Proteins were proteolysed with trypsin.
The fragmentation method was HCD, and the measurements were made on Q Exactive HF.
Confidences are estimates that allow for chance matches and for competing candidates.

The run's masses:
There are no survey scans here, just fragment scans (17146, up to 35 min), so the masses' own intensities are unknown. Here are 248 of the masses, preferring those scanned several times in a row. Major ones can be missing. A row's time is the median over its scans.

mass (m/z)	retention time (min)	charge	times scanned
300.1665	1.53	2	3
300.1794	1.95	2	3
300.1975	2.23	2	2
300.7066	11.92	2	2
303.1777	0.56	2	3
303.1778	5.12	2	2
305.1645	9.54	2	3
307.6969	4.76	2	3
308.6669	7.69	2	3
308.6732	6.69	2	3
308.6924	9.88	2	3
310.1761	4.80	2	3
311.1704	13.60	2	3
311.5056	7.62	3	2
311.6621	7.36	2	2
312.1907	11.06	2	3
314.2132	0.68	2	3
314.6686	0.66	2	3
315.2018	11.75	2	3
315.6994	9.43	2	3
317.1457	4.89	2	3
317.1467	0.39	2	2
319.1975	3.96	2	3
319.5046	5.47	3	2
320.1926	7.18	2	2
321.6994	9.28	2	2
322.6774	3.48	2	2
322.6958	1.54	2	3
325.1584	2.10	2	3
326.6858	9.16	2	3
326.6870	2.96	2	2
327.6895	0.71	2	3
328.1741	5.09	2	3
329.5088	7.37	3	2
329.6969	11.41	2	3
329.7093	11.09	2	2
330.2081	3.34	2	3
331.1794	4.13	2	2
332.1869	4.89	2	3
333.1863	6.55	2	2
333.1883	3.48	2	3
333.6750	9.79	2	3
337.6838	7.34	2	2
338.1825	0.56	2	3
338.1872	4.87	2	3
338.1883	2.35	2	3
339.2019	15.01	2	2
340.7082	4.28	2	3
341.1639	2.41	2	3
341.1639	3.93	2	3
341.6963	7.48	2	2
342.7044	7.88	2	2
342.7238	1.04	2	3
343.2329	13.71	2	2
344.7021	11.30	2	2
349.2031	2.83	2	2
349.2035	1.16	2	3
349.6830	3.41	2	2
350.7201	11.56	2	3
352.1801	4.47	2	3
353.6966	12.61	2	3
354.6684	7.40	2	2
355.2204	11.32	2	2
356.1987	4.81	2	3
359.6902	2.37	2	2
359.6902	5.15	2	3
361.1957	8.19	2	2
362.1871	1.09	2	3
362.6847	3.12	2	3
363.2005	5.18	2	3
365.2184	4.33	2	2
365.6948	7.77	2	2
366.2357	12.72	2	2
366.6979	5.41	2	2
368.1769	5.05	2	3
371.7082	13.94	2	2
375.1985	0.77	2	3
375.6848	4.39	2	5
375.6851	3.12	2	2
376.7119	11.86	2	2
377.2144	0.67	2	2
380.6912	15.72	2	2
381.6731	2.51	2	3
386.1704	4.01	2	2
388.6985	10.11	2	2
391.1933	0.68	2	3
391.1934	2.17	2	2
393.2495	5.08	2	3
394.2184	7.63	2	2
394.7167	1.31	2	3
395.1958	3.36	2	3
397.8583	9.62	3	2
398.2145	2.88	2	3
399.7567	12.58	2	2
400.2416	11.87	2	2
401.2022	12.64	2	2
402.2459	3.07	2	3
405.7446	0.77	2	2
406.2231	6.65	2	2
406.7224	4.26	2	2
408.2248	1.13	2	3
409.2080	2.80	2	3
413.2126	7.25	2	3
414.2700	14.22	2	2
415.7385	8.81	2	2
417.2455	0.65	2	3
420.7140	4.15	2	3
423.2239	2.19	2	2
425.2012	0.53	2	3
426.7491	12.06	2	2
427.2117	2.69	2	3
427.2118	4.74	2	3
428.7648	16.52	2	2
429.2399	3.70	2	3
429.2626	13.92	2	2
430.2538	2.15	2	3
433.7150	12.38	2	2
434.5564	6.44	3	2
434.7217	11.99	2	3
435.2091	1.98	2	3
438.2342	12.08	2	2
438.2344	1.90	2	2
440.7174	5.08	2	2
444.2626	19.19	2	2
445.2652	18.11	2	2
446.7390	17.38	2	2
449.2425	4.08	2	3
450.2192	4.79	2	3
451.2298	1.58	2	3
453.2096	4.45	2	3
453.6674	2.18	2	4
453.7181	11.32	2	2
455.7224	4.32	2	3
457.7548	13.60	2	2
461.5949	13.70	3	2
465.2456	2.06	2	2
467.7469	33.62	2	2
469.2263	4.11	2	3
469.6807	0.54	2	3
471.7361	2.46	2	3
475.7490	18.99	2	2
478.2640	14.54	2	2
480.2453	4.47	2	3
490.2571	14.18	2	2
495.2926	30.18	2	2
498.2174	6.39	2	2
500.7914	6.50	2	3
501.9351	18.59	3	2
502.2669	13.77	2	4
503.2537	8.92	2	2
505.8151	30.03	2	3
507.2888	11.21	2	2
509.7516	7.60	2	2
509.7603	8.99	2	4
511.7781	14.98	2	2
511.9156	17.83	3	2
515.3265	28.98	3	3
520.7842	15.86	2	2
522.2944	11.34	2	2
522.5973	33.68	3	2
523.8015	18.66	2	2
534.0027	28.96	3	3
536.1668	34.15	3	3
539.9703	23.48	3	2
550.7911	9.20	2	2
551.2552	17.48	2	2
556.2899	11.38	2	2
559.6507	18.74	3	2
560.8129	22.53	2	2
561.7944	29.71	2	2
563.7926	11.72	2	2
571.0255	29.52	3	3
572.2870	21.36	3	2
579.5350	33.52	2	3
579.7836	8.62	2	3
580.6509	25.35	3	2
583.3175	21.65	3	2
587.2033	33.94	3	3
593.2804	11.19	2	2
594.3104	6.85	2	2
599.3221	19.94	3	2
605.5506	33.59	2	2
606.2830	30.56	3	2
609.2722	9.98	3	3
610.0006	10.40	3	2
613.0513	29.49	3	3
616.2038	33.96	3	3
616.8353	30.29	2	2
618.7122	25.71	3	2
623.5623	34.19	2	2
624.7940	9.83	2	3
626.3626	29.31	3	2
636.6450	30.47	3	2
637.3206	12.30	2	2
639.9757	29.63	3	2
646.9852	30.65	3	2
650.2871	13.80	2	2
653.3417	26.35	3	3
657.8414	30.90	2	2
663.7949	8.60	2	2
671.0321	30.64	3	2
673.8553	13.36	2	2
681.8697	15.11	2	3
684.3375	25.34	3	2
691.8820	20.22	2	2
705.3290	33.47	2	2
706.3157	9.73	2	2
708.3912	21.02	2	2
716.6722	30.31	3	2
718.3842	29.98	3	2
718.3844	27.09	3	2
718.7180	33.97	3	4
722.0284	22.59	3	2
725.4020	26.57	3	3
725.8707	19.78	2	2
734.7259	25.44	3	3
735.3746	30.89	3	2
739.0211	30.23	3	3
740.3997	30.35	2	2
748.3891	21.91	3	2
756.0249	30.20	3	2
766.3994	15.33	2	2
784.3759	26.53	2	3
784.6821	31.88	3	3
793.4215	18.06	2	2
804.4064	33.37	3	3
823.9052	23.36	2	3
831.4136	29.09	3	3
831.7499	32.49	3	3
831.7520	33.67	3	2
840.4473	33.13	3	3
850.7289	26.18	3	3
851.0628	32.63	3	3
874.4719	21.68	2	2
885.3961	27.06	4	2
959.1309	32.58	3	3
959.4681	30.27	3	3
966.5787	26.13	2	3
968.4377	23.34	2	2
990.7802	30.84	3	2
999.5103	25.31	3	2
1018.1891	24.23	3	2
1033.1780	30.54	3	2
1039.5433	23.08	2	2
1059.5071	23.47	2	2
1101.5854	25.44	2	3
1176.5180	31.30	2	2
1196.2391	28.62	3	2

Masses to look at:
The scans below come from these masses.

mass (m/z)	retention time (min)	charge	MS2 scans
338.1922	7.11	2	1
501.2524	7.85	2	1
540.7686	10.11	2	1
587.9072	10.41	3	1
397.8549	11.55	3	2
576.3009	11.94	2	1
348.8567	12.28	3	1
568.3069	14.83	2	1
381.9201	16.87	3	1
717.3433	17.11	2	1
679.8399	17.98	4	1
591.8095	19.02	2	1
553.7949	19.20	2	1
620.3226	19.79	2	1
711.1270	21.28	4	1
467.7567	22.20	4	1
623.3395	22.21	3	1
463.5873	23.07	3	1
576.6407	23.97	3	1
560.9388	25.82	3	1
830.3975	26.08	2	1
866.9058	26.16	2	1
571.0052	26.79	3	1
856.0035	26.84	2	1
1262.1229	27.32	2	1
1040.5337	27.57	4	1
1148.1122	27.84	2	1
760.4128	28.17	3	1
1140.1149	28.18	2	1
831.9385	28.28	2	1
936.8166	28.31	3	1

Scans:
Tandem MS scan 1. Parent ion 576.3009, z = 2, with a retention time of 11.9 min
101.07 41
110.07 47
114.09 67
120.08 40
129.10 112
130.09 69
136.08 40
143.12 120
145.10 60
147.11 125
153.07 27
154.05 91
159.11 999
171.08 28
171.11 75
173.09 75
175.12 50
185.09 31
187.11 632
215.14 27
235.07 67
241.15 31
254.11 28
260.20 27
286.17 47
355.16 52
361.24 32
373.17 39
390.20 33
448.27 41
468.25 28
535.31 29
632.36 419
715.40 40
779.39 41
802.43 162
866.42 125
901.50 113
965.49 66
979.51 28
Assignments:
| m/z | ion |
|---|---|
| 147.11 | y1 |
| 260.20 | y2 |
| 361.24 | y3 |
| 448.27 | y4 |
| 535.31 | y5 |
| 632.36 | y6 |
| 779.39 | y7 |
| 390.20 | y7^2+ |
| 866.42 | y8 |
| 965.49 | y9 |
| 187.11 | b2 |
| 286.17 | b3 |
| 129.10 | y1-18 |
| 130.09 | y1-17 |
| 715.40 | y7-64 |
| 802.43 | y8-64 |
| 901.50 | y9-64 |
| 159.11 | a2 |
| 185.09 | internal-PS |
| 215.14 | internal-TL |
| 235.07 | internal-SM[+15.9949] |
| 373.17 | internal-PSST |
Matches:
#1 SVVSM[+15.9949]PSSTLK: 0.99

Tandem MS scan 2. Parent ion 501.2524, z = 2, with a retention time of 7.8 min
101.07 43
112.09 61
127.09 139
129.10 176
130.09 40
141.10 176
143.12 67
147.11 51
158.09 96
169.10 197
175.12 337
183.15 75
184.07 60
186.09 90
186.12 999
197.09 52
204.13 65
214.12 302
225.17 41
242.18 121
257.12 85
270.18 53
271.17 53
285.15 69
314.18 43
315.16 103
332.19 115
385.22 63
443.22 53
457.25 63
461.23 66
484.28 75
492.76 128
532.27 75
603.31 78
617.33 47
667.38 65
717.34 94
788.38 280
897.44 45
Assignments:
| m/z | ion |
|---|---|
| 147.11 | y1 |
| 204.13 | y2 |
| 332.19 | y3 |
| 461.23 | y4 |
| 532.27 | y5 |
| 603.31 | y6 |
| 717.34 | y7 |
| 788.38 | y8 |
| 214.12 | b2 |
| 285.15 | b3 |
| 129.10 | y1-18 |
| 130.09 | y1-17 |
| 314.18 | y3-18 |
| 315.16 | y3-17 |
| 443.22 | y4-18 |
| 197.09 | b2-17 |
| 186.12 | a2 |
| 158.09 | internal-AN-28 |
| 186.09 | internal-AN |
| 257.12 | internal-ANA |
| 101.07 | immonium Q |
Matches:
#1 NVANAAEQGK: 0.99

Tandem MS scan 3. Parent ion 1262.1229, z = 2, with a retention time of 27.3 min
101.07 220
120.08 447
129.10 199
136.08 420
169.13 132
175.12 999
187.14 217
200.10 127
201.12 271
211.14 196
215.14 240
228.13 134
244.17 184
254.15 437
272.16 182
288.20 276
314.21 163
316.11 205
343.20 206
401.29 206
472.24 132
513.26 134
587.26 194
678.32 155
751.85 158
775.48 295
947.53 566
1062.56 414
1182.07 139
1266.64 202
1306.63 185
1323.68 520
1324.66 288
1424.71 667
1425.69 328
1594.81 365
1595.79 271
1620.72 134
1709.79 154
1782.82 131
Assignments:
| m/z | ion |
|---|---|
| 175.12 | y1 |
| 288.20 | y2 |
| 401.29 | y3 |
| 775.48 | y6 |
| 947.53 | y8 |
| 1062.56 | y9 |
| 1266.64 | y11 |
| 1323.68 | y12 |
| 1424.71 | y13 |
| 1594.81 | y15 |
| 272.16 | b3 |
| 343.20 | b4 |
| 472.24 | b5 |
| 587.26 | b6 |
| 1306.63 | y12-17 |
| 254.15 | b3-18 |
| 244.17 | a3 |
| 187.14 | internal-TI-28 |
| 215.14 | internal-TI |
| 228.13 | internal-LN |
| 316.11 | internal-AED |
| 120.08 | immonium F |
Matches:
#1 GTIAEDLNDGLTGGFN[+0.9840]GDNFLLIR: 0.99

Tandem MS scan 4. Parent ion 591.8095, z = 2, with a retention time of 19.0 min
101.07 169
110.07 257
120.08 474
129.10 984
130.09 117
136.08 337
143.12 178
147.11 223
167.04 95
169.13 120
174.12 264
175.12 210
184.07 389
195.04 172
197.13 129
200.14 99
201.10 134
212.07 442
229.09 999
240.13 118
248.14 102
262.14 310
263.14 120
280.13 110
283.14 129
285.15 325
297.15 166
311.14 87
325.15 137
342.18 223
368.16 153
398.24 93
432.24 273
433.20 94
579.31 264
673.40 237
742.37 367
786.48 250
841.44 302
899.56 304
Assignments:
| m/z | ion |
|---|---|
| 147.11 | y1 |
| 262.14 | y2 |
| 432.24 | y4 |
| 579.31 | y5 |
| 742.37 | y6 |
| 841.44 | y7 |
| 229.09 | b2 |
| 342.18 | b3 |
| 129.10 | y1-18 |
| 130.09 | y1-17 |
| 212.07 | b2-17 |
| 325.15 | b3-17 |
| 201.10 | a2 |
| 263.14 | internal-VY |
| 283.14 | internal-YF-28 |
| 311.14 | internal-YF |
| 368.16 | internal-YFG |
| 120.08 | immonium F |
| 136.08 | immonium Y |
Matches:
#1 NNIVYFGLDK: 0.99

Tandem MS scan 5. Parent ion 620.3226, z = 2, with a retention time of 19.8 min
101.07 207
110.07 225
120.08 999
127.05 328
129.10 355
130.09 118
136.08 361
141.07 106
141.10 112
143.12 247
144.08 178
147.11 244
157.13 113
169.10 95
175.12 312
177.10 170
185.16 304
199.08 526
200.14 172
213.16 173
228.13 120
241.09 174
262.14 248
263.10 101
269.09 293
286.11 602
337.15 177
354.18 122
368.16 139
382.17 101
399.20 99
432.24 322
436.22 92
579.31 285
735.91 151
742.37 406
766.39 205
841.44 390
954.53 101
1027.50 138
Relative to scan 4, this peptide measures about 57.03 Da heavier. Recurring here: scan 4's y1, y2, y4, y5, y6 and y7. Shifted by that mass: scan 4's b2 to 286.11, b3 to 399.20.
Assignments:
| m/z | ion |
|---|---|
| 147.11 | y1 |
| 262.14 | y2 |
| 432.24 | y4 |
| 579.31 | y5 |
| 742.37 | y6 |
| 841.44 | y7 |
| 954.53 | y8 |
| 286.11 | b2 |
| 399.20 | b3 |
| 129.10 | y1-18 |
| 130.09 | y1-17 |
| 269.09 | b2-17 |
| 382.17 | b3-17 |
| 144.08 | a1 |
| 185.16 | internal-IV-28 |
| 200.14 | internal-NI-28 |
| 213.16 | internal-IV |
| 228.13 | internal-NI |
| 368.16 | internal-YFG |
| 120.08 | immonium F |
| 136.08 | immonium Y |
Matches:
#1 [+57.0215]-NNIVYFGLDK: 0.60

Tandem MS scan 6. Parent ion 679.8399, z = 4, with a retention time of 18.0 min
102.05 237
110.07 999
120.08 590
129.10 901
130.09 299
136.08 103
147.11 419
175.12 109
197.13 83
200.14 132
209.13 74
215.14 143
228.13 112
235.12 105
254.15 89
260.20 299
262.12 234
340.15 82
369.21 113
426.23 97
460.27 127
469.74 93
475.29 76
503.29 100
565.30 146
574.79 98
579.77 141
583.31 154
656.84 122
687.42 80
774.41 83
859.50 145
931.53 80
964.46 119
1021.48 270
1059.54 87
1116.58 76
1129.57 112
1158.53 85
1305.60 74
Assignments:
| m/z | ion |
|---|---|
| 147.11 | y1 |
| 260.20 | y2 |
| 460.27 | y4 |
| 964.46 | y10 |
| 1021.48 | y11 |
| 1158.53 | y12 |
| 579.77 | y12^2+ |
| 1305.60 | y13 |
| 503.29 | b4 |
| 369.21 | b6^2+ |
| 426.23 | b7^2+ |
| 469.74 | b8^2+ |
| 583.31 | b10^2+ |
| 656.84 | b11^2+ |
| 129.10 | y1-18 |
| 130.09 | y1-17 |
| 574.79 | b10-17^2+ |
| 200.14 | internal-NL-28 |
| 228.13 | internal-NL |
| 235.12 | internal-PH |
| 262.12 | internal-FN |
| 102.05 | immonium E |
| 110.07 | immonium H |
| 120.08 | immonium F |
Matches:
#1 KFNLPHNSLNFVFHGGSGSTDAEIK: 0.99

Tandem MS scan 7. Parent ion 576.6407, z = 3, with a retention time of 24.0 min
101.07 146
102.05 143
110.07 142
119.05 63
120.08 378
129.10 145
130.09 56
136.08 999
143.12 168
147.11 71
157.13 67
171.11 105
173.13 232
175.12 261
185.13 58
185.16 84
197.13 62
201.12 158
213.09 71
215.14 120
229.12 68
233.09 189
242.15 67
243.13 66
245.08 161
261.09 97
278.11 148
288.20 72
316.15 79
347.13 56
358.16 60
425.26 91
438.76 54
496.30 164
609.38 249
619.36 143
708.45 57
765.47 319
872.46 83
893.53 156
Assignments:
| m/z | ion |
|---|---|
| 175.12 | y1 |
| 288.20 | y2 |
| 425.26 | y3 |
| 496.30 | y4 |
| 609.38 | y5 |
| 708.45 | y6 |
| 765.47 | y7 |
| 893.53 | y8 |
| 278.11 | b2 |
| 438.76 | y8-17^2+ |
| 261.09 | b2-17 |
| 347.13 | b3-18 |
| 157.13 | internal-LA-28 |
| 173.13 | internal-SL-28 |
| 185.13 | internal-LA |
| 201.12 | internal-SL |
| 215.14 | internal-EL-28 |
| 229.12 | internal-LD |
| 242.15 | internal-LQ |
| 243.13 | internal-EL |
| 245.08 | internal-DE |
| 316.15 | internal-SLD |
| 358.16 | internal-LDE |
| 101.07 | immonium Q |
| 102.05 | immonium E |
| 110.07 | immonium H |
| 136.08 | immonium Y |
Matches:
#1 YNSLDELQGVLAHIR: 0.99

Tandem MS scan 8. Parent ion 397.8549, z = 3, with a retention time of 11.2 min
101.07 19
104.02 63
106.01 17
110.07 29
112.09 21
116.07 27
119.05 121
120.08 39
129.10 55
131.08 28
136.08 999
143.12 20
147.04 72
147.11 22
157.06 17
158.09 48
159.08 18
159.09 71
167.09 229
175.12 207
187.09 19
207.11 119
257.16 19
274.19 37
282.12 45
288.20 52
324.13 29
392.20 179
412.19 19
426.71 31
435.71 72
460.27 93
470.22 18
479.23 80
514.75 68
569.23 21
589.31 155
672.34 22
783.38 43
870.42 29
Assignments:
| m/z | ion |
|---|---|
| 175.12 | y1 |
| 274.19 | y2 |
| 460.27 | y3 |
| 589.31 | y4 |
| 783.38 | y5 |
| 392.20 | y5^2+ |
| 870.42 | y6 |
| 435.71 | y6^2+ |
| 479.23 | y7^2+ |
| 514.75 | y8^2+ |
| 158.09 | y1-17 |
| 257.16 | y2-17 |
| 426.71 | y6-18^2+ |
| 470.22 | y7-18^2+ |
| 207.11 | a2 |
| 131.08 | internal-AS-28 |
| 159.08 | internal-AS |
| 282.12 | internal-SH[+57.0215] |
| 324.13 | internal-H[+57.0215]E |
| 110.07 | immonium H |
| 112.09 | immonium R-17 |
| 136.08 | immonium Y |
| 159.09 | immonium W |
Matches:
#1 YASSH[+57.0215]EWVR: 0.90

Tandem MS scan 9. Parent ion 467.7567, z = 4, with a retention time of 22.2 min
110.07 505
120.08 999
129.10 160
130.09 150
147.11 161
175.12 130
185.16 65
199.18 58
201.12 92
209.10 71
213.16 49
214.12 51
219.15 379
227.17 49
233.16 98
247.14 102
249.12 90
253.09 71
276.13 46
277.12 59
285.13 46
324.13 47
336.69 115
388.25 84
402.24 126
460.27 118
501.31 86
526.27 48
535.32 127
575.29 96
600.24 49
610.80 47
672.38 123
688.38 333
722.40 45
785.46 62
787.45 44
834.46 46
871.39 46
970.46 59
Assignments:
| m/z | ion |
|---|---|
| 147.11 | y1 |
| 388.25 | y4 |
| 535.32 | y5 |
| 672.38 | y6 |
| 336.69 | y6^2+ |
| 785.46 | y7 |
| 129.10 | y1-18 |
| 130.09 | y1-17 |
| 233.16 | a2 |
| 185.16 | internal-VI-28 |
| 201.12 | internal-IS |
| 209.10 | internal-AH |
| 213.16 | internal-VI |
| 249.12 | internal-FE-28 |
| 253.09 | internal-HD |
| 276.13 | internal-FAG |
| 277.12 | internal-FE |
| 285.13 | internal-HF |
| 324.13 | internal-AHD |
| 110.07 | immonium H |
| 120.08 | immonium F |
Matches:
#1 IFEAHDISAVIHFAGLK: 0.90

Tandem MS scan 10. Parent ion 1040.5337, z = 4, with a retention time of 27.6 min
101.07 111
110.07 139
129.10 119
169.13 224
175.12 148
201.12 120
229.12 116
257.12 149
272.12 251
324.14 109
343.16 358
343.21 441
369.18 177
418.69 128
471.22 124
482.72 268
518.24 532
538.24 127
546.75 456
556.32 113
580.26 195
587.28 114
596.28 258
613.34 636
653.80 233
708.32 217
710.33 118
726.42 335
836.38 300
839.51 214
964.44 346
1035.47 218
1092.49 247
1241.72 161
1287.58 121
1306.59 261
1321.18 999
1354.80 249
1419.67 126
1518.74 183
Assignments:
| m/z | ion |
|---|---|
| 175.12 | y1 |
| 343.21 | y3 |
| 556.32 | y5 |
| 613.34 | y6 |
| 726.42 | y7 |
| 839.51 | y8 |
| 1241.72 | y12 |
| 1354.80 | y13 |
| 1321.18 | y24^2+ |
| 324.14 | b2 |
| 580.26 | b4 |
| 708.32 | b5 |
| 836.38 | b6 |
| 418.69 | b6^2+ |
| 964.44 | b7 |
| 482.72 | b7^2+ |
| 1035.47 | b8 |
| 518.24 | b8^2+ |
| 1092.49 | b9 |
| 546.75 | b9^2+ |
| 596.28 | b10^2+ |
| 1306.59 | b11 |
| 653.80 | b11^2+ |
| 1419.67 | b12 |
| 710.33 | b12^2+ |
| 1518.74 | b13 |
| 538.24 | b9-17^2+ |
| 587.28 | b10-18^2+ |
| 201.12 | internal-SL |
| 229.12 | internal-DL |
| 257.12 | internal-QQ |
| 272.12 | internal-GVD |
| 343.16 | internal-AGVD |
| 369.18 | internal-PVGD |
| 101.07 | immonium Q |
| 110.07 | immonium H |
Matches:
#1 HWQQQQQAGVDLVPVGDFAWYDHVLTTSLLLGNVPAR: 0.99

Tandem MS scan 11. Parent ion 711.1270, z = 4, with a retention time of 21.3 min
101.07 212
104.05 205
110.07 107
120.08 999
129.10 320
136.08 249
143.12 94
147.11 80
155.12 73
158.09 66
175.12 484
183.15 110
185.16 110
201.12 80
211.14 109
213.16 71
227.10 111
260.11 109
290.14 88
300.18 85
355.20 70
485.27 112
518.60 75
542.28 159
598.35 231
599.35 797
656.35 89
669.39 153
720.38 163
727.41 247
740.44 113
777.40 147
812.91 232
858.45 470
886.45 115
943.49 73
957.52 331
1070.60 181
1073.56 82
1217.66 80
Assignments:
| m/z | ion |
|---|---|
| 175.12 | y1 |
| 290.14 | y2 |
| 599.35 | y5 |
| 300.18 | y5^2+ |
| 727.41 | y6 |
| 858.45 | y7 |
| 957.52 | y8 |
| 1070.60 | y9 |
| 1217.66 | y10 |
| 485.27 | b5 |
| 598.35 | b6 |
| 669.39 | b7 |
| 656.35 | b14^2+ |
| 720.38 | b15^2+ |
| 777.40 | b16^2+ |
| 518.60 | b16^3+ |
| 812.91 | b17^2+ |
| 542.28 | b17^3+ |
| 886.45 | b18^2+ |
| 158.09 | y1-17 |
| 355.20 | y6-18^2+ |
| 211.14 | b2-17 |
| 185.16 | internal-LV-28 |
| 213.16 | internal-LV |
| 260.11 | internal-MQ |
| 101.07 | immonium Q |
| 104.05 | immonium M |
| 120.08 | immonium F |
Matches:
#1 KVDAAIAAGDKEAAQNAFLVMQPLVDR: 0.99

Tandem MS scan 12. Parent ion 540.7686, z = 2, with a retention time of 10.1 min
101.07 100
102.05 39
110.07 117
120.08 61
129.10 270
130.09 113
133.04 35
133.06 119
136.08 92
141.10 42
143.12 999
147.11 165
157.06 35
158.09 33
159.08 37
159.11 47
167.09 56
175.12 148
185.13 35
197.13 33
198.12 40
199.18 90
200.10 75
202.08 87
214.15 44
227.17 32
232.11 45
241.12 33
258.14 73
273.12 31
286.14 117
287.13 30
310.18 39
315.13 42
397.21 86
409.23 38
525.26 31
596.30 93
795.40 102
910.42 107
Assignments: no assignments
Matches: no reliable match

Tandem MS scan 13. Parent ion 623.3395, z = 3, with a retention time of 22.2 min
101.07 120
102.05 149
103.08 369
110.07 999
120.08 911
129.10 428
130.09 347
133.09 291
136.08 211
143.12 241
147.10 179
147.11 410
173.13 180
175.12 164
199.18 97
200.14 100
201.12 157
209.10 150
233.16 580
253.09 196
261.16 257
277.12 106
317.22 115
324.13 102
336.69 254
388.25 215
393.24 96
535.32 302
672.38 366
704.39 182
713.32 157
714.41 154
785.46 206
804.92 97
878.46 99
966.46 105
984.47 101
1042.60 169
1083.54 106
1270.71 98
Same neutral mass as scan 9, at another charge and at about the same time. Shared peaks include scan 9's y1, y4, y5, y6, y6^2+ and y7.
Assignments:
| m/z | ion |
|---|---|
| 147.11 | y1 |
| 317.22 | y3 |
| 388.25 | y4 |
| 535.32 | y5 |
| 672.38 | y6 |
| 336.69 | y6^2+ |
| 785.46 | y7 |
| 393.24 | y7^2+ |
| 1042.60 | y10 |
| 1270.71 | y12 |
| 704.39 | y13^2+ |
| 261.16 | b2 |
| 713.32 | b6 |
| 984.47 | b9 |
| 1083.54 | b10 |
| 129.10 | y1-18 |
| 130.09 | y1-17 |
| 966.46 | b9-18 |
| 233.16 | a2 |
| 173.13 | internal-IS-28 |
| 201.12 | internal-IS |
| 209.10 | internal-AH |
| 253.09 | internal-HD |
| 277.12 | internal-FE |
| 324.13 | internal-AHD |
| 102.05 | immonium E |
| 110.07 | immonium H |
| 120.08 | immonium F |
Matches:
#1 IFEAHDISAVIHFAGLK: 0.99

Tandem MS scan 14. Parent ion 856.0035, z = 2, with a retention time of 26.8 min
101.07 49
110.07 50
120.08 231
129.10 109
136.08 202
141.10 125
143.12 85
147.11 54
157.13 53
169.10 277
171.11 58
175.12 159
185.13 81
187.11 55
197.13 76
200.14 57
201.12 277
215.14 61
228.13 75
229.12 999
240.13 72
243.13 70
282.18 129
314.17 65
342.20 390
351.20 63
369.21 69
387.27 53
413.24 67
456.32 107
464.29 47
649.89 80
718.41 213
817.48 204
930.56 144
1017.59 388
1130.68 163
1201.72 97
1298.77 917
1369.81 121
Assignments:
| m/z | ion |
|---|---|
| 175.12 | y1 |
| 387.27 | y3 |
| 718.41 | y6 |
| 817.48 | y7 |
| 930.56 | y8 |
| 1017.59 | y9 |
| 1130.68 | y10 |
| 1201.72 | y11 |
| 1298.77 | y12 |
| 649.89 | y12^2+ |
| 1369.81 | y13 |
| 229.12 | b2 |
| 342.20 | b3 |
| 413.24 | b4 |
| 201.12 | a2 |
| 141.10 | internal-AP-28 |
| 157.13 | internal-IA-28 |
| 169.10 | internal-AP |
| 185.13 | internal-IA |
| 215.14 | internal-EI-28 |
| 240.13 | internal-APA |
| 243.13 | internal-EI |
| 282.18 | internal-IAP |
| 314.17 | internal-EIA |
| 369.21 | internal-PALS |
Matches:
#1 VEIAPALSLVTTEVLR: 0.99

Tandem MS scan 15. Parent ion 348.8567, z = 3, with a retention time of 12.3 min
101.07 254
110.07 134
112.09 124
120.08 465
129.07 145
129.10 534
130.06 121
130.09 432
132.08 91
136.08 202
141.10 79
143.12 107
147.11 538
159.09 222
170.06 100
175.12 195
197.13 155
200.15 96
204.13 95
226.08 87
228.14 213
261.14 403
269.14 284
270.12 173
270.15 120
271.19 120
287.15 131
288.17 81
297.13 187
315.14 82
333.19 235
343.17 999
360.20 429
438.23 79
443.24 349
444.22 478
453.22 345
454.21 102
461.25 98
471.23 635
Assignments:
| m/z | ion |
|---|---|
| 147.11 | y1 |
| 333.19 | y2 |
| 461.25 | y3 |
| 228.14 | b2 |
| 343.17 | b3 |
| 471.23 | b4 |
| 129.10 | y1-18 |
| 130.09 | y1-17 |
| 443.24 | y3-18 |
| 444.22 | y3-17 |
| 453.22 | b4-18 |
| 200.15 | a2 |
| 287.15 | internal-QW-28 |
| 315.14 | internal-QW |
| 101.07 | immonium Q |
| 112.09 | immonium R-17 |
| 159.09 | immonium W |
Matches:
#1 RADQIQWK: 0.99

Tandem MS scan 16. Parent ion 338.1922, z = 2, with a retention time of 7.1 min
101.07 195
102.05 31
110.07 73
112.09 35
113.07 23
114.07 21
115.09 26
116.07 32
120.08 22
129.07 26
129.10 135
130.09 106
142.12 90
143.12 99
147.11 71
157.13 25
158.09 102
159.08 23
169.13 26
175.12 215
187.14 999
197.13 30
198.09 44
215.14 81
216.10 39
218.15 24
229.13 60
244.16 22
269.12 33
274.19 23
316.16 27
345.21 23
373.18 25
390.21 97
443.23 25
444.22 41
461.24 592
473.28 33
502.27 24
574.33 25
Assignments:
| m/z | ion |
|---|---|
| 175.12 | y1 |
| 390.21 | y4 |
| 461.24 | y5 |
| 574.33 | y6 |
| 215.14 | b2 |
| 158.09 | y1-17 |
| 229.13 | y2-17 |
| 316.16 | y3-17 |
| 373.18 | y4-17 |
| 443.23 | y5-18 |
| 444.22 | y5-17 |
| 197.13 | b2-18 |
| 187.14 | a2 |
| 101.07 | internal-AG-28 |
| 129.07 | internal-AG |
| 159.08 | internal-SA |
| 198.09 | internal-AGS-18 |
| 216.10 | internal-AGS |
| 112.09 | immonium R-17 |
Matches:
#1 TIAGSAR: 0.85

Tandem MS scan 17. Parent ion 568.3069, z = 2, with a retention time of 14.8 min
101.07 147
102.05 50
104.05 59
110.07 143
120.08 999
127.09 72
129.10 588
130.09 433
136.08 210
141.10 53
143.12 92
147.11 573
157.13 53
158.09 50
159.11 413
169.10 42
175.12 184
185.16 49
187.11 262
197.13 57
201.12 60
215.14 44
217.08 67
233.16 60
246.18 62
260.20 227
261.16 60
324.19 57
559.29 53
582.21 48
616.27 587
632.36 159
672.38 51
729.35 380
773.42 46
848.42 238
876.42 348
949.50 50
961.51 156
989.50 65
Compared with scan 1, the neutral mass is about 15.99 Da lighter. Recurring here: that scan's b2, y1, y2 and y6. Moved by the same mass: scan 1's y9 to 949.50.
Assignments:
| m/z | ion |
|---|---|
| 147.11 | y1 |
| 260.20 | y2 |
| 632.36 | y6 |
| 949.50 | y9 |
| 187.11 | b2 |
| 876.42 | b9 |
| 989.50 | b10 |
| 129.10 | y1-18 |
| 130.09 | y1-17 |
| 169.10 | b2-18 |
| 159.11 | a2 |
| 559.29 | parent-18^2+ |
| 104.05 | immonium M |
Matches:
#1 SVVSMPSSTLK: 0.90

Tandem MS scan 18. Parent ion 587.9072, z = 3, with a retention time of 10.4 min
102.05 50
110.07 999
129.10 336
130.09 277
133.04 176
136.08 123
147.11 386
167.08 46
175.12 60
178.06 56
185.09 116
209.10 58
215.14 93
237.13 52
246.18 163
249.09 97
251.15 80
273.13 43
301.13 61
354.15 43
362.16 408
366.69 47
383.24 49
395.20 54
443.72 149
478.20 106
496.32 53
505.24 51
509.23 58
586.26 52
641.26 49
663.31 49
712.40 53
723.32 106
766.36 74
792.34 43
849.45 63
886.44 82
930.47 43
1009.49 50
Assignments:
| m/z | ion |
|---|---|
| 147.11 | y1 |
| 246.18 | y2 |
| 383.24 | y3 |
| 496.32 | y4 |
| 712.40 | y6 |
| 849.45 | y7 |
| 1009.49 | y8 |
| 505.24 | y8^2+ |
| 663.31 | y11^2+ |
| 129.10 | y1-18 |
| 130.09 | y1-17 |
| 249.09 | a2 |
| 237.13 | internal-HV |
| 251.15 | internal-LH |
| 102.05 | immonium E |
| 110.07 | immonium H |
| 133.04 | immonium C(cam) |
Matches:
#1 M[+15.9949]EC[+57.0215]C[+57.0215]GVC[+57.0215]HTDLHVK: 0.99

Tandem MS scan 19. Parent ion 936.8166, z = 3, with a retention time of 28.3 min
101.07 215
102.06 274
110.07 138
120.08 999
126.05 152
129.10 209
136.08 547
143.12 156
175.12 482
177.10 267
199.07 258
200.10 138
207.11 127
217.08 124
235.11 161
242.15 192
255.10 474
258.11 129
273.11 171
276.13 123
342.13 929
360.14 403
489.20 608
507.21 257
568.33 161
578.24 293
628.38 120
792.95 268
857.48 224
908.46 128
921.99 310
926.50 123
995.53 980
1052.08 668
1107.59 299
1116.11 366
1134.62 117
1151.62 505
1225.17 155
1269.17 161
Assignments:
| m/z | ion |
|---|---|
| 175.12 | y1 |
| 628.38 | y6 |
| 792.95 | y14^2+ |
| 857.48 | y15^2+ |
| 921.99 | y16^2+ |
| 995.53 | y17^2+ |
| 1052.08 | y18^2+ |
| 1116.11 | y19^2+ |
| 1151.62 | y20^2+ |
| 1225.17 | y21^2+ |
| 273.11 | b2 |
| 360.14 | b3 |
| 507.21 | b4 |
| 578.24 | b5 |
| 1107.59 | y19-17^2+ |
| 255.10 | b2-18 |
| 342.13 | b3-18 |
| 489.20 | b4-18 |
| 199.07 | internal-ES-18 |
| 200.10 | internal-AQ |
| 207.11 | internal-SF-28 |
| 217.08 | internal-ES |
| 235.11 | internal-SF |
| 242.15 | internal-QL |
| 101.07 | immonium Q |
| 102.06 | immonium E |
| 120.08 | immonium F |
Matches:
#1 [+42.0106]-TESFAQLFEESLKEIETRPGSIVR: 0.90

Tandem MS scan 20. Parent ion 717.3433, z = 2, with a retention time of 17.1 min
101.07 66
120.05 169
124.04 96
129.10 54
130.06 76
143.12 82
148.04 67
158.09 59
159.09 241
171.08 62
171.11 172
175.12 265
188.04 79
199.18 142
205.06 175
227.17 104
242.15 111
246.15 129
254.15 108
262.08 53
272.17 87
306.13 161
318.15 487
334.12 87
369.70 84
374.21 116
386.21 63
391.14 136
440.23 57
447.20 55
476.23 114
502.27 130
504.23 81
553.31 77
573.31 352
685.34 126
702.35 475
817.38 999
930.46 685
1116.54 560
Assignments:
| m/z | ion |
|---|---|
| 175.12 | y1 |
| 246.15 | y2 |
| 374.21 | y3 |
| 502.27 | y4 |
| 573.31 | y5 |
| 702.35 | y6 |
| 817.38 | y7 |
| 930.46 | y8 |
| 1116.54 | y9 |
| 171.11 | b2 |
| 318.15 | b3 |
| 504.23 | b4 |
| 158.09 | y1-17 |
| 254.15 | b3-64 |
| 440.23 | b4-64 |
| 553.31 | b5-64 |
| 143.12 | a2 |
| 476.23 | a4 |
| 685.34 | parent-64^2+ |
| 205.06 | internal-GM[+15.9949] |
| 306.13 | internal-M[+15.9949]W-28 |
| 334.12 | internal-M[+15.9949]W |
| 391.14 | internal-GM[+15.9949]W |
| 447.20 | internal-M[+15.9949]WL |
| 101.07 | immonium Q |
| 159.09 | immonium W |
Matches:
#1 LGM[+15.9949]WLDEAQQAR: 0.99

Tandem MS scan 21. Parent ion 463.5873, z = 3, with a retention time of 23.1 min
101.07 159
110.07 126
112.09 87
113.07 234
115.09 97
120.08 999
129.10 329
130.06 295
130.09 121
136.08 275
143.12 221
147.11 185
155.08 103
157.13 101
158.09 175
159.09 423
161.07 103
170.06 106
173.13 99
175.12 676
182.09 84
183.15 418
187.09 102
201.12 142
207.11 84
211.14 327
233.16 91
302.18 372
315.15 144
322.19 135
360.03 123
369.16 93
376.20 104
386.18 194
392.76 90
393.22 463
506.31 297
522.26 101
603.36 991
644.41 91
Assignments:
| m/z | ion |
|---|---|
| 175.12 | y1 |
| 393.22 | y3 |
| 506.31 | y4 |
| 603.36 | y5 |
| 302.18 | y5^2+ |
| 386.18 | b3 |
| 158.09 | y1-17 |
| 376.20 | y3-17 |
| 182.09 | b2-18 |
| 369.16 | b3-17 |
| 101.07 | a1 |
| 173.13 | internal-SL-28 |
| 183.15 | internal-LP-28 |
| 201.12 | internal-SL |
| 211.14 | internal-LP |
| 315.15 | internal-WQ |
| 112.09 | immonium R-17 |
| 120.08 | immonium F |
| 159.09 | immonium W |
Matches:
#1 QAWQASLPLFAR with an M+1 precursor: 0.90

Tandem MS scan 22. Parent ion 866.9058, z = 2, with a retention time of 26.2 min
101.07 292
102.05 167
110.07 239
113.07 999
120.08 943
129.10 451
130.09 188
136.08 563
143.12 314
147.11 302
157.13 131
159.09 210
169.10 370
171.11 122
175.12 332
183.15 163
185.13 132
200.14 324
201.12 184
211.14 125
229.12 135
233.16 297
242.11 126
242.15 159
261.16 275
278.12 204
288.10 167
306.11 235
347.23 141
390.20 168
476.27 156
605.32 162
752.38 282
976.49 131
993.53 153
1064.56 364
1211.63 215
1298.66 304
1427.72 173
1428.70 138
Assignments:
| m/z | ion |
|---|---|
| 147.11 | y1 |
| 347.23 | y3 |
| 476.27 | y4 |
| 605.32 | y5 |
| 752.38 | y6 |
| 993.53 | y8 |
| 1064.56 | y9 |
| 1211.63 | y10 |
| 1298.66 | y11 |
| 1427.72 | y12 |
| 306.11 | b2 |
| 129.10 | y1-18 |
| 130.09 | y1-17 |
| 976.49 | y8-17 |
| 242.11 | b2-64 |
| 288.10 | b2-18 |
| 278.12 | a2 |
| 101.07 | immonium Q |
| 102.05 | immonium E |
| 120.08 | immonium F |
Matches:
#1 [+57.0215]-M[+15.9949]TESFAQLFEESLK: 0.65

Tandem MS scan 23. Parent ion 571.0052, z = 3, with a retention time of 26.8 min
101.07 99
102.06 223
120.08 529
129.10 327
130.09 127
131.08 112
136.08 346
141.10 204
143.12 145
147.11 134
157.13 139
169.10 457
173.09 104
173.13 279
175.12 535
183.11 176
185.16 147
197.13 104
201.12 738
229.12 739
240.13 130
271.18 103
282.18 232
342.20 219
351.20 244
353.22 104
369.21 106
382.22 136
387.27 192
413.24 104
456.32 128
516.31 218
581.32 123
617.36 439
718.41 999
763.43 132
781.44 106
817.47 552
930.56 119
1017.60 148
The same neutral mass as scan 14, at another charge and at about the same time. The peaks in common include scan 14's b3, b4, y1, y3, y6, y7, y8 and y9.
Assignments:
| m/z | ion |
|---|---|
| 175.12 | y1 |
| 387.27 | y3 |
| 516.31 | y4 |
| 617.36 | y5 |
| 718.41 | y6 |
| 817.47 | y7 |
| 930.56 | y8 |
| 1017.60 | y9 |
| 229.12 | b2 |
| 342.20 | b3 |
| 413.24 | b4 |
| 581.32 | b6 |
| 781.44 | b8 |
| 271.18 | y2-17 |
| 763.43 | b8-18 |
| 201.12 | a2 |
| 141.10 | internal-AP-28 |
| 169.10 | internal-AP |
| 240.13 | internal-APA |
| 282.18 | internal-IAP |
| 353.22 | internal-IAPA |
| 369.21 | internal-PALS |
| 102.06 | immonium E |
Matches:
#1 VEIAPALSLVTTEVLR: 0.99

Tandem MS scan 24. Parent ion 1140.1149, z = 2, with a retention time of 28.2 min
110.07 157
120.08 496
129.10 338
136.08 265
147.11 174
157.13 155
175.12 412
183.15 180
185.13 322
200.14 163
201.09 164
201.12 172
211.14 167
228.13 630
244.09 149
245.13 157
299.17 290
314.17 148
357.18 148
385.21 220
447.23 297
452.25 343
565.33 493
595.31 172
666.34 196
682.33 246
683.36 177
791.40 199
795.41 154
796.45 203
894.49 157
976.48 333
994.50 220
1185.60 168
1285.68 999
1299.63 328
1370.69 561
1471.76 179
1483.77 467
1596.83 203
Assignments:
| m/z | ion |
|---|---|
| 175.12 | y1 |
| 682.33 | y5 |
| 795.41 | y6 |
| 894.49 | y7 |
| 1185.60 | y9 |
| 1299.63 | y10 |
| 1370.69 | y11 |
| 1483.77 | y12 |
| 1596.83 | y13 |
| 185.13 | b2 |
| 314.17 | b3 |
| 385.21 | b4 |
| 683.36 | b7 |
| 796.45 | b8 |
| 595.31 | b6-17 |
| 666.34 | b7-17 |
| 157.13 | a2 |
| 200.14 | internal-LN-28 |
| 201.09 | internal-AE |
| 228.13 | internal-LN |
| 299.17 | internal-ALN |
| 136.08 | immonium Y |
Matches:
#1 LAEALNALLANYQVLYMNVR: 0.99

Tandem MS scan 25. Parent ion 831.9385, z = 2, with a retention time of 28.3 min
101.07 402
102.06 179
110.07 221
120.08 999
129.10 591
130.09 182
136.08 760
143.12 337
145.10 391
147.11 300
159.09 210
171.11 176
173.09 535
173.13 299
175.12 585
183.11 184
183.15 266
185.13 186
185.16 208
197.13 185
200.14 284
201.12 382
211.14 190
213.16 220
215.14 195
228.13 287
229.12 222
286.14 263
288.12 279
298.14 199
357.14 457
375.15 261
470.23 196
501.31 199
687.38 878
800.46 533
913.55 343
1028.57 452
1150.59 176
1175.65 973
Assignments:
| m/z | ion |
|---|---|
| 175.12 | y1 |
| 501.31 | y4 |
| 687.38 | y6 |
| 800.46 | y7 |
| 913.55 | y8 |
| 1028.57 | y9 |
| 1175.65 | y10 |
| 173.09 | b2 |
| 288.12 | b3 |
| 375.15 | b4 |
| 357.14 | b4-18 |
| 470.23 | b5-18 |
| 145.10 | a2 |
| 143.12 | internal-LG-28 |
| 171.11 | internal-LG |
| 173.13 | internal-SI-28 |
| 183.11 | internal-SI-18 |
| 200.14 | internal-LN-28 |
| 201.12 | internal-SI |
| 228.13 | internal-LN |
| 229.12 | internal-DL |
| 102.06 | immonium E |
| 120.08 | immonium F |
Matches:
#1 TADSIFDLLGELNVR: 0.99

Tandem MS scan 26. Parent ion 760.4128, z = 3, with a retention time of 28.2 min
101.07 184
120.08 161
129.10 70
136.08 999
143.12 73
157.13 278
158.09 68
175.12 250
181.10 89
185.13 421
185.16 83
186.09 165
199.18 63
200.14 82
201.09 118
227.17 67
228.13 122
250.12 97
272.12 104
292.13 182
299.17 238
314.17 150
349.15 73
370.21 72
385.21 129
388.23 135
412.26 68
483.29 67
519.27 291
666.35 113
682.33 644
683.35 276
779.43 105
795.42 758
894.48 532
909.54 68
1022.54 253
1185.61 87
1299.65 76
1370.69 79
The same neutral mass as scan 24, at another charge and at about the same time. Recurring here: that scan's b4, y1, y5, y6, y7, y9, y10 and y11.
Assignments:
| m/z | ion |
|---|---|
| 175.12 | y1 |
| 388.23 | y3 |
| 519.27 | y4 |
| 682.33 | y5 |
| 795.42 | y6 |
| 894.48 | y7 |
| 1022.54 | y8 |
| 1185.61 | y9 |
| 1299.65 | y10 |
| 1370.69 | y11 |
| 185.13 | b2 |
| 314.17 | b3 |
| 385.21 | b4 |
| 909.54 | b9 |
| 158.09 | y1-17 |
| 666.35 | b7-17 |
| 779.43 | b8-17 |
| 157.13 | a2 |
| 186.09 | internal-NA |
| 199.18 | internal-LL-28 |
| 200.14 | internal-LN-28 |
| 201.09 | internal-AE |
| 227.17 | internal-LL |
| 228.13 | internal-LN |
| 272.12 | internal-AEA |
| 292.13 | internal-YQ |
| 299.17 | internal-ALN |
| 349.15 | internal-ANY |
| 370.21 | internal-ALNA |
| 412.26 | internal-LNAL |
| 101.07 | immonium Q |
| 136.08 | immonium Y |
Matches:
#1 LAEALNALLANYQVLYMNVR: 0.99

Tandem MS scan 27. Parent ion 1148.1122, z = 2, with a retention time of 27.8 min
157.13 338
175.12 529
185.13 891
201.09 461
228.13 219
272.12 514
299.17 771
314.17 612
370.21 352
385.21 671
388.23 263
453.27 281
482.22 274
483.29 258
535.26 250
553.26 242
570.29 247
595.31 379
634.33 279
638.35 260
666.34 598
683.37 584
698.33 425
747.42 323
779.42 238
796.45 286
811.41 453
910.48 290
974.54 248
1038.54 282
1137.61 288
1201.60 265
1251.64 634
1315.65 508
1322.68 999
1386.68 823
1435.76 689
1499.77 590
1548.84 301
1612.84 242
Compared with scan 26, the neutral mass is about 15.99 Da heavier. The peaks in common include scan 26's b2, b3, b4, y1 and y3. Moved by the same mass: that scan's y4 to 535.26, y5 to 698.33, y6 to 811.41, y7 to 910.48, y8 to 1038.54.
Assignments:
| m/z | ion |
|---|---|
| 175.12 | y1 |
| 388.23 | y3 |
| 535.26 | y4 |
| 698.33 | y5 |
| 811.41 | y6 |
| 910.48 | y7 |
| 1038.54 | y8 |
| 1201.60 | y9 |
| 1315.65 | y10 |
| 1386.68 | y11 |
| 1499.77 | y12 |
| 1612.84 | y13 |
| 185.13 | b2 |
| 314.17 | b3 |
| 385.21 | b4 |
| 683.37 | b7 |
| 796.45 | b8 |
| 634.33 | y5-64 |
| 747.42 | y6-64 |
| 974.54 | y8-64 |
| 1137.61 | y9-64 |
| 1251.64 | y10-64 |
| 1322.68 | y11-64 |
| 1435.76 | y12-64 |
| 1548.84 | y13-64 |
| 595.31 | b6-17 |
| 666.34 | b7-17 |
| 779.42 | b8-17 |
| 157.13 | a2 |
| 201.09 | internal-AE |
| 228.13 | internal-LN |
| 272.12 | internal-AEA |
| 299.17 | internal-ALN |
| 370.21 | internal-ALNA |
Matches:
#1 LAEALNALLANYQVLYM[+15.9949]NVR: 0.99

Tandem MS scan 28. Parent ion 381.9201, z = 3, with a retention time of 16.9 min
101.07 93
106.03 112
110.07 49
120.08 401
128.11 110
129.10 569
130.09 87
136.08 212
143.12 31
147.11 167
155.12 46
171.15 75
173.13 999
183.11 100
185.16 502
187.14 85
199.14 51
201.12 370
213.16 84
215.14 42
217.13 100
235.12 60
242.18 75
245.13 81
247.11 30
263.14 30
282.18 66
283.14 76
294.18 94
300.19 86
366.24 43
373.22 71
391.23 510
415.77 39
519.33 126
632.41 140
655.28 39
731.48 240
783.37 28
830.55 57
Assignments:
| m/z | ion |
|---|---|
| 147.11 | y1 |
| 294.18 | y2 |
| 391.23 | y3 |
| 519.33 | y4 |
| 632.41 | y5 |
| 731.48 | y6 |
| 366.24 | y6^2+ |
| 830.55 | y7 |
| 415.77 | y7^2+ |
| 213.16 | b2 |
| 129.10 | y1-18 |
| 130.09 | y1-17 |
| 373.22 | y3-18 |
| 185.16 | a2 |
| 171.15 | internal-VV-28 |
| 173.13 | internal-VT-28 |
| 183.11 | internal-VT-18 |
| 199.14 | internal-VV |
| 201.12 | internal-VT |
| 217.13 | internal-PF-28 |
| 242.18 | internal-IK |
| 245.13 | internal-PF |
| 282.18 | internal-VTV-18 |
| 300.19 | internal-VTV |
| 120.08 | immonium F |
Matches:
#1 LVTVVIKPFK: 0.99

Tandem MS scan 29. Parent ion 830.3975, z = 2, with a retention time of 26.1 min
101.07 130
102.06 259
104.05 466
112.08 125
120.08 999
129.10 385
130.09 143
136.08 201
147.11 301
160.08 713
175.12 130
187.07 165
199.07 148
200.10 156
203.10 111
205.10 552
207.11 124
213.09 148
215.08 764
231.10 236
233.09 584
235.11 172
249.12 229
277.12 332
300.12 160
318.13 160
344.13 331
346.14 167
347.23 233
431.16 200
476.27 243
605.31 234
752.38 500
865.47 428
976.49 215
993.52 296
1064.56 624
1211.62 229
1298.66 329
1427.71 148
Assignments:
| m/z | ion |
|---|---|
| 147.11 | y1 |
| 347.23 | y3 |
| 476.27 | y4 |
| 605.31 | y5 |
| 752.38 | y6 |
| 865.47 | y7 |
| 993.52 | y8 |
| 1064.56 | y9 |
| 1211.62 | y10 |
| 1298.66 | y11 |
| 1427.71 | y12 |
| 233.09 | b2 |
| 129.10 | y1-18 |
| 130.09 | y1-17 |
| 976.49 | y8-17 |
| 215.08 | b2-18 |
| 344.13 | b3-18 |
| 431.16 | b4-18 |
| 205.10 | a2 |
| 200.10 | internal-AQ |
| 203.10 | internal-TE-28 |
| 207.11 | internal-SF-28 |
| 213.09 | internal-TE-18 |
| 231.10 | internal-TE |
| 235.11 | internal-SF |
| 249.12 | internal-FE-28 |
| 277.12 | internal-FE |
| 300.12 | internal-TES-18 |
| 318.13 | internal-TES |
| 101.07 | immonium Q |
| 102.06 | immonium E |
| 104.05 | immonium M |
| 120.08 | immonium F |
Matches:
#1 MTESFAQLFEESLK: 0.99

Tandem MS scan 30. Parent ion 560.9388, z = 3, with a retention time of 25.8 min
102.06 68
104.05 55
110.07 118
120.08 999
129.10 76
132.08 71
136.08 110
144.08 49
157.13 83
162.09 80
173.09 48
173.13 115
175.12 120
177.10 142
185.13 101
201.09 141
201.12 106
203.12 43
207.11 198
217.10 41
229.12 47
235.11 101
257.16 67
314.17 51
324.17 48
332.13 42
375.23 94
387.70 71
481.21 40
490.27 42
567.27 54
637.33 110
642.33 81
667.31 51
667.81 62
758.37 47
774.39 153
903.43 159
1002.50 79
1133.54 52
Assignments:
| m/z | ion |
|---|---|
| 175.12 | y1 |
| 375.23 | y3 |
| 490.27 | y4 |
| 637.33 | y5 |
| 774.39 | y6 |
| 387.70 | y6^2+ |
| 903.43 | y7 |
| 1002.50 | y8 |
| 1133.54 | y9 |
| 567.27 | y9^2+ |
| 667.31 | y11^2+ |
| 235.11 | b2 |
| 758.37 | y13-18^2+ |
| 217.10 | b2-18 |
| 207.11 | a2 |
| 157.13 | internal-LA-28 |
| 173.09 | internal-AE-28 |
| 173.13 | internal-SL-28 |
| 185.13 | internal-LA |
| 201.09 | internal-AE |
| 201.12 | internal-SL |
| 229.12 | internal-VE |
| 314.17 | internal-LAE |
| 332.13 | internal-AEM |
| 102.06 | immonium E |
| 104.05 | immonium M |
| 110.07 | immonium H |
| 120.08 | immonium F |
| 667.81 | y11^2+ 13C |
Matches:
#1 FSLAEMVEHFDLSR: 0.99

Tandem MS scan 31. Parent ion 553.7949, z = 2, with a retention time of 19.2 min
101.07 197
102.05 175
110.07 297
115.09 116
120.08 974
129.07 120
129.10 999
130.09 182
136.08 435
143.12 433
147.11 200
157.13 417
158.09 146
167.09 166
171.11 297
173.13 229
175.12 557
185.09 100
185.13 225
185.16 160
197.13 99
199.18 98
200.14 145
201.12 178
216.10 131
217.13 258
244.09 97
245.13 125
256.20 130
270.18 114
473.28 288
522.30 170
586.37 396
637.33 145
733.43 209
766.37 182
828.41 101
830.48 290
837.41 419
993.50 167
Assignments:
| m/z | ion |
|---|---|
| 175.12 | y1 |
| 522.30 | y4 |
| 637.33 | y5 |
| 766.37 | y6 |
| 837.41 | y7 |
| 993.50 | y9 |
| 171.11 | b2 |
| 270.18 | b3 |
| 158.09 | y1-17 |
| 245.13 | y2-17 |
| 143.12 | a2 |
| 102.05 | immonium E |
| 120.08 | immonium F |
Matches:
#1 LGVAEDFLSR: 0.99

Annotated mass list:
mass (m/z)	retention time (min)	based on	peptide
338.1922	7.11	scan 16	TIAGSAR
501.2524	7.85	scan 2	NVANAAEQGK
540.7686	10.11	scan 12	unlabelled
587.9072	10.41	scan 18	M[+15.9949]EC[+57.0215]C[+57.0215]GVC[+57.0215]HTDLHVK
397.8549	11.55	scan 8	YASSH[+57.0215]EWVR
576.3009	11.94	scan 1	SVVSM[+15.9949]PSSTLK
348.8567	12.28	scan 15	RADQIQWK
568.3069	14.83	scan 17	SVVSMPSSTLK
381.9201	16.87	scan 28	LVTVVIKPFK
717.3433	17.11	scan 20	LGM[+15.9949]WLDEAQQAR
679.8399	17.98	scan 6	KFNLPHNSLNFVFHGGSGSTDAEIK
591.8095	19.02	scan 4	NNIVYFGLDK
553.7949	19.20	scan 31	LGVAEDFLSR
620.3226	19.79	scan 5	[+57.0215]-NNIVYFGLDK (uncertain)
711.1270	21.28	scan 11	KVDAAIAAGDKEAAQNAFLVMQPLVDR
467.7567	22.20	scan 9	IFEAHDISAVIHFAGLK
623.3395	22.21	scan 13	IFEAHDISAVIHFAGLK
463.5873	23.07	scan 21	QAWQASLPLFAR with an M+1 precursor
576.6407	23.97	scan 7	YNSLDELQGVLAHIR
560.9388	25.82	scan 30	FSLAEMVEHFDLSR
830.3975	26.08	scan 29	MTESFAQLFEESLK
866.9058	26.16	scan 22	[+57.0215]-M[+15.9949]TESFAQLFEESLK (uncertain)
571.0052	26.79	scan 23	VEIAPALSLVTTEVLR
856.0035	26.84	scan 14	VEIAPALSLVTTEVLR
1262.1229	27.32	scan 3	GTIAEDLNDGLTGGFN[+0.9840]GDNFLLIR
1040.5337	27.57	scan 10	HWQQQQQAGVDLVPVGDFAWYDHVLTTSLLLGNVPAR
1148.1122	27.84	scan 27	LAEALNALLANYQVLYM[+15.9949]NVR
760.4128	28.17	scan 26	LAEALNALLANYQVLYMNVR
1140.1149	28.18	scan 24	LAEALNALLANYQVLYMNVR
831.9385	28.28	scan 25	TADSIFDLLGELNVR
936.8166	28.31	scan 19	[+42.0106]-TESFAQLFEESLKEIETRPGSIVR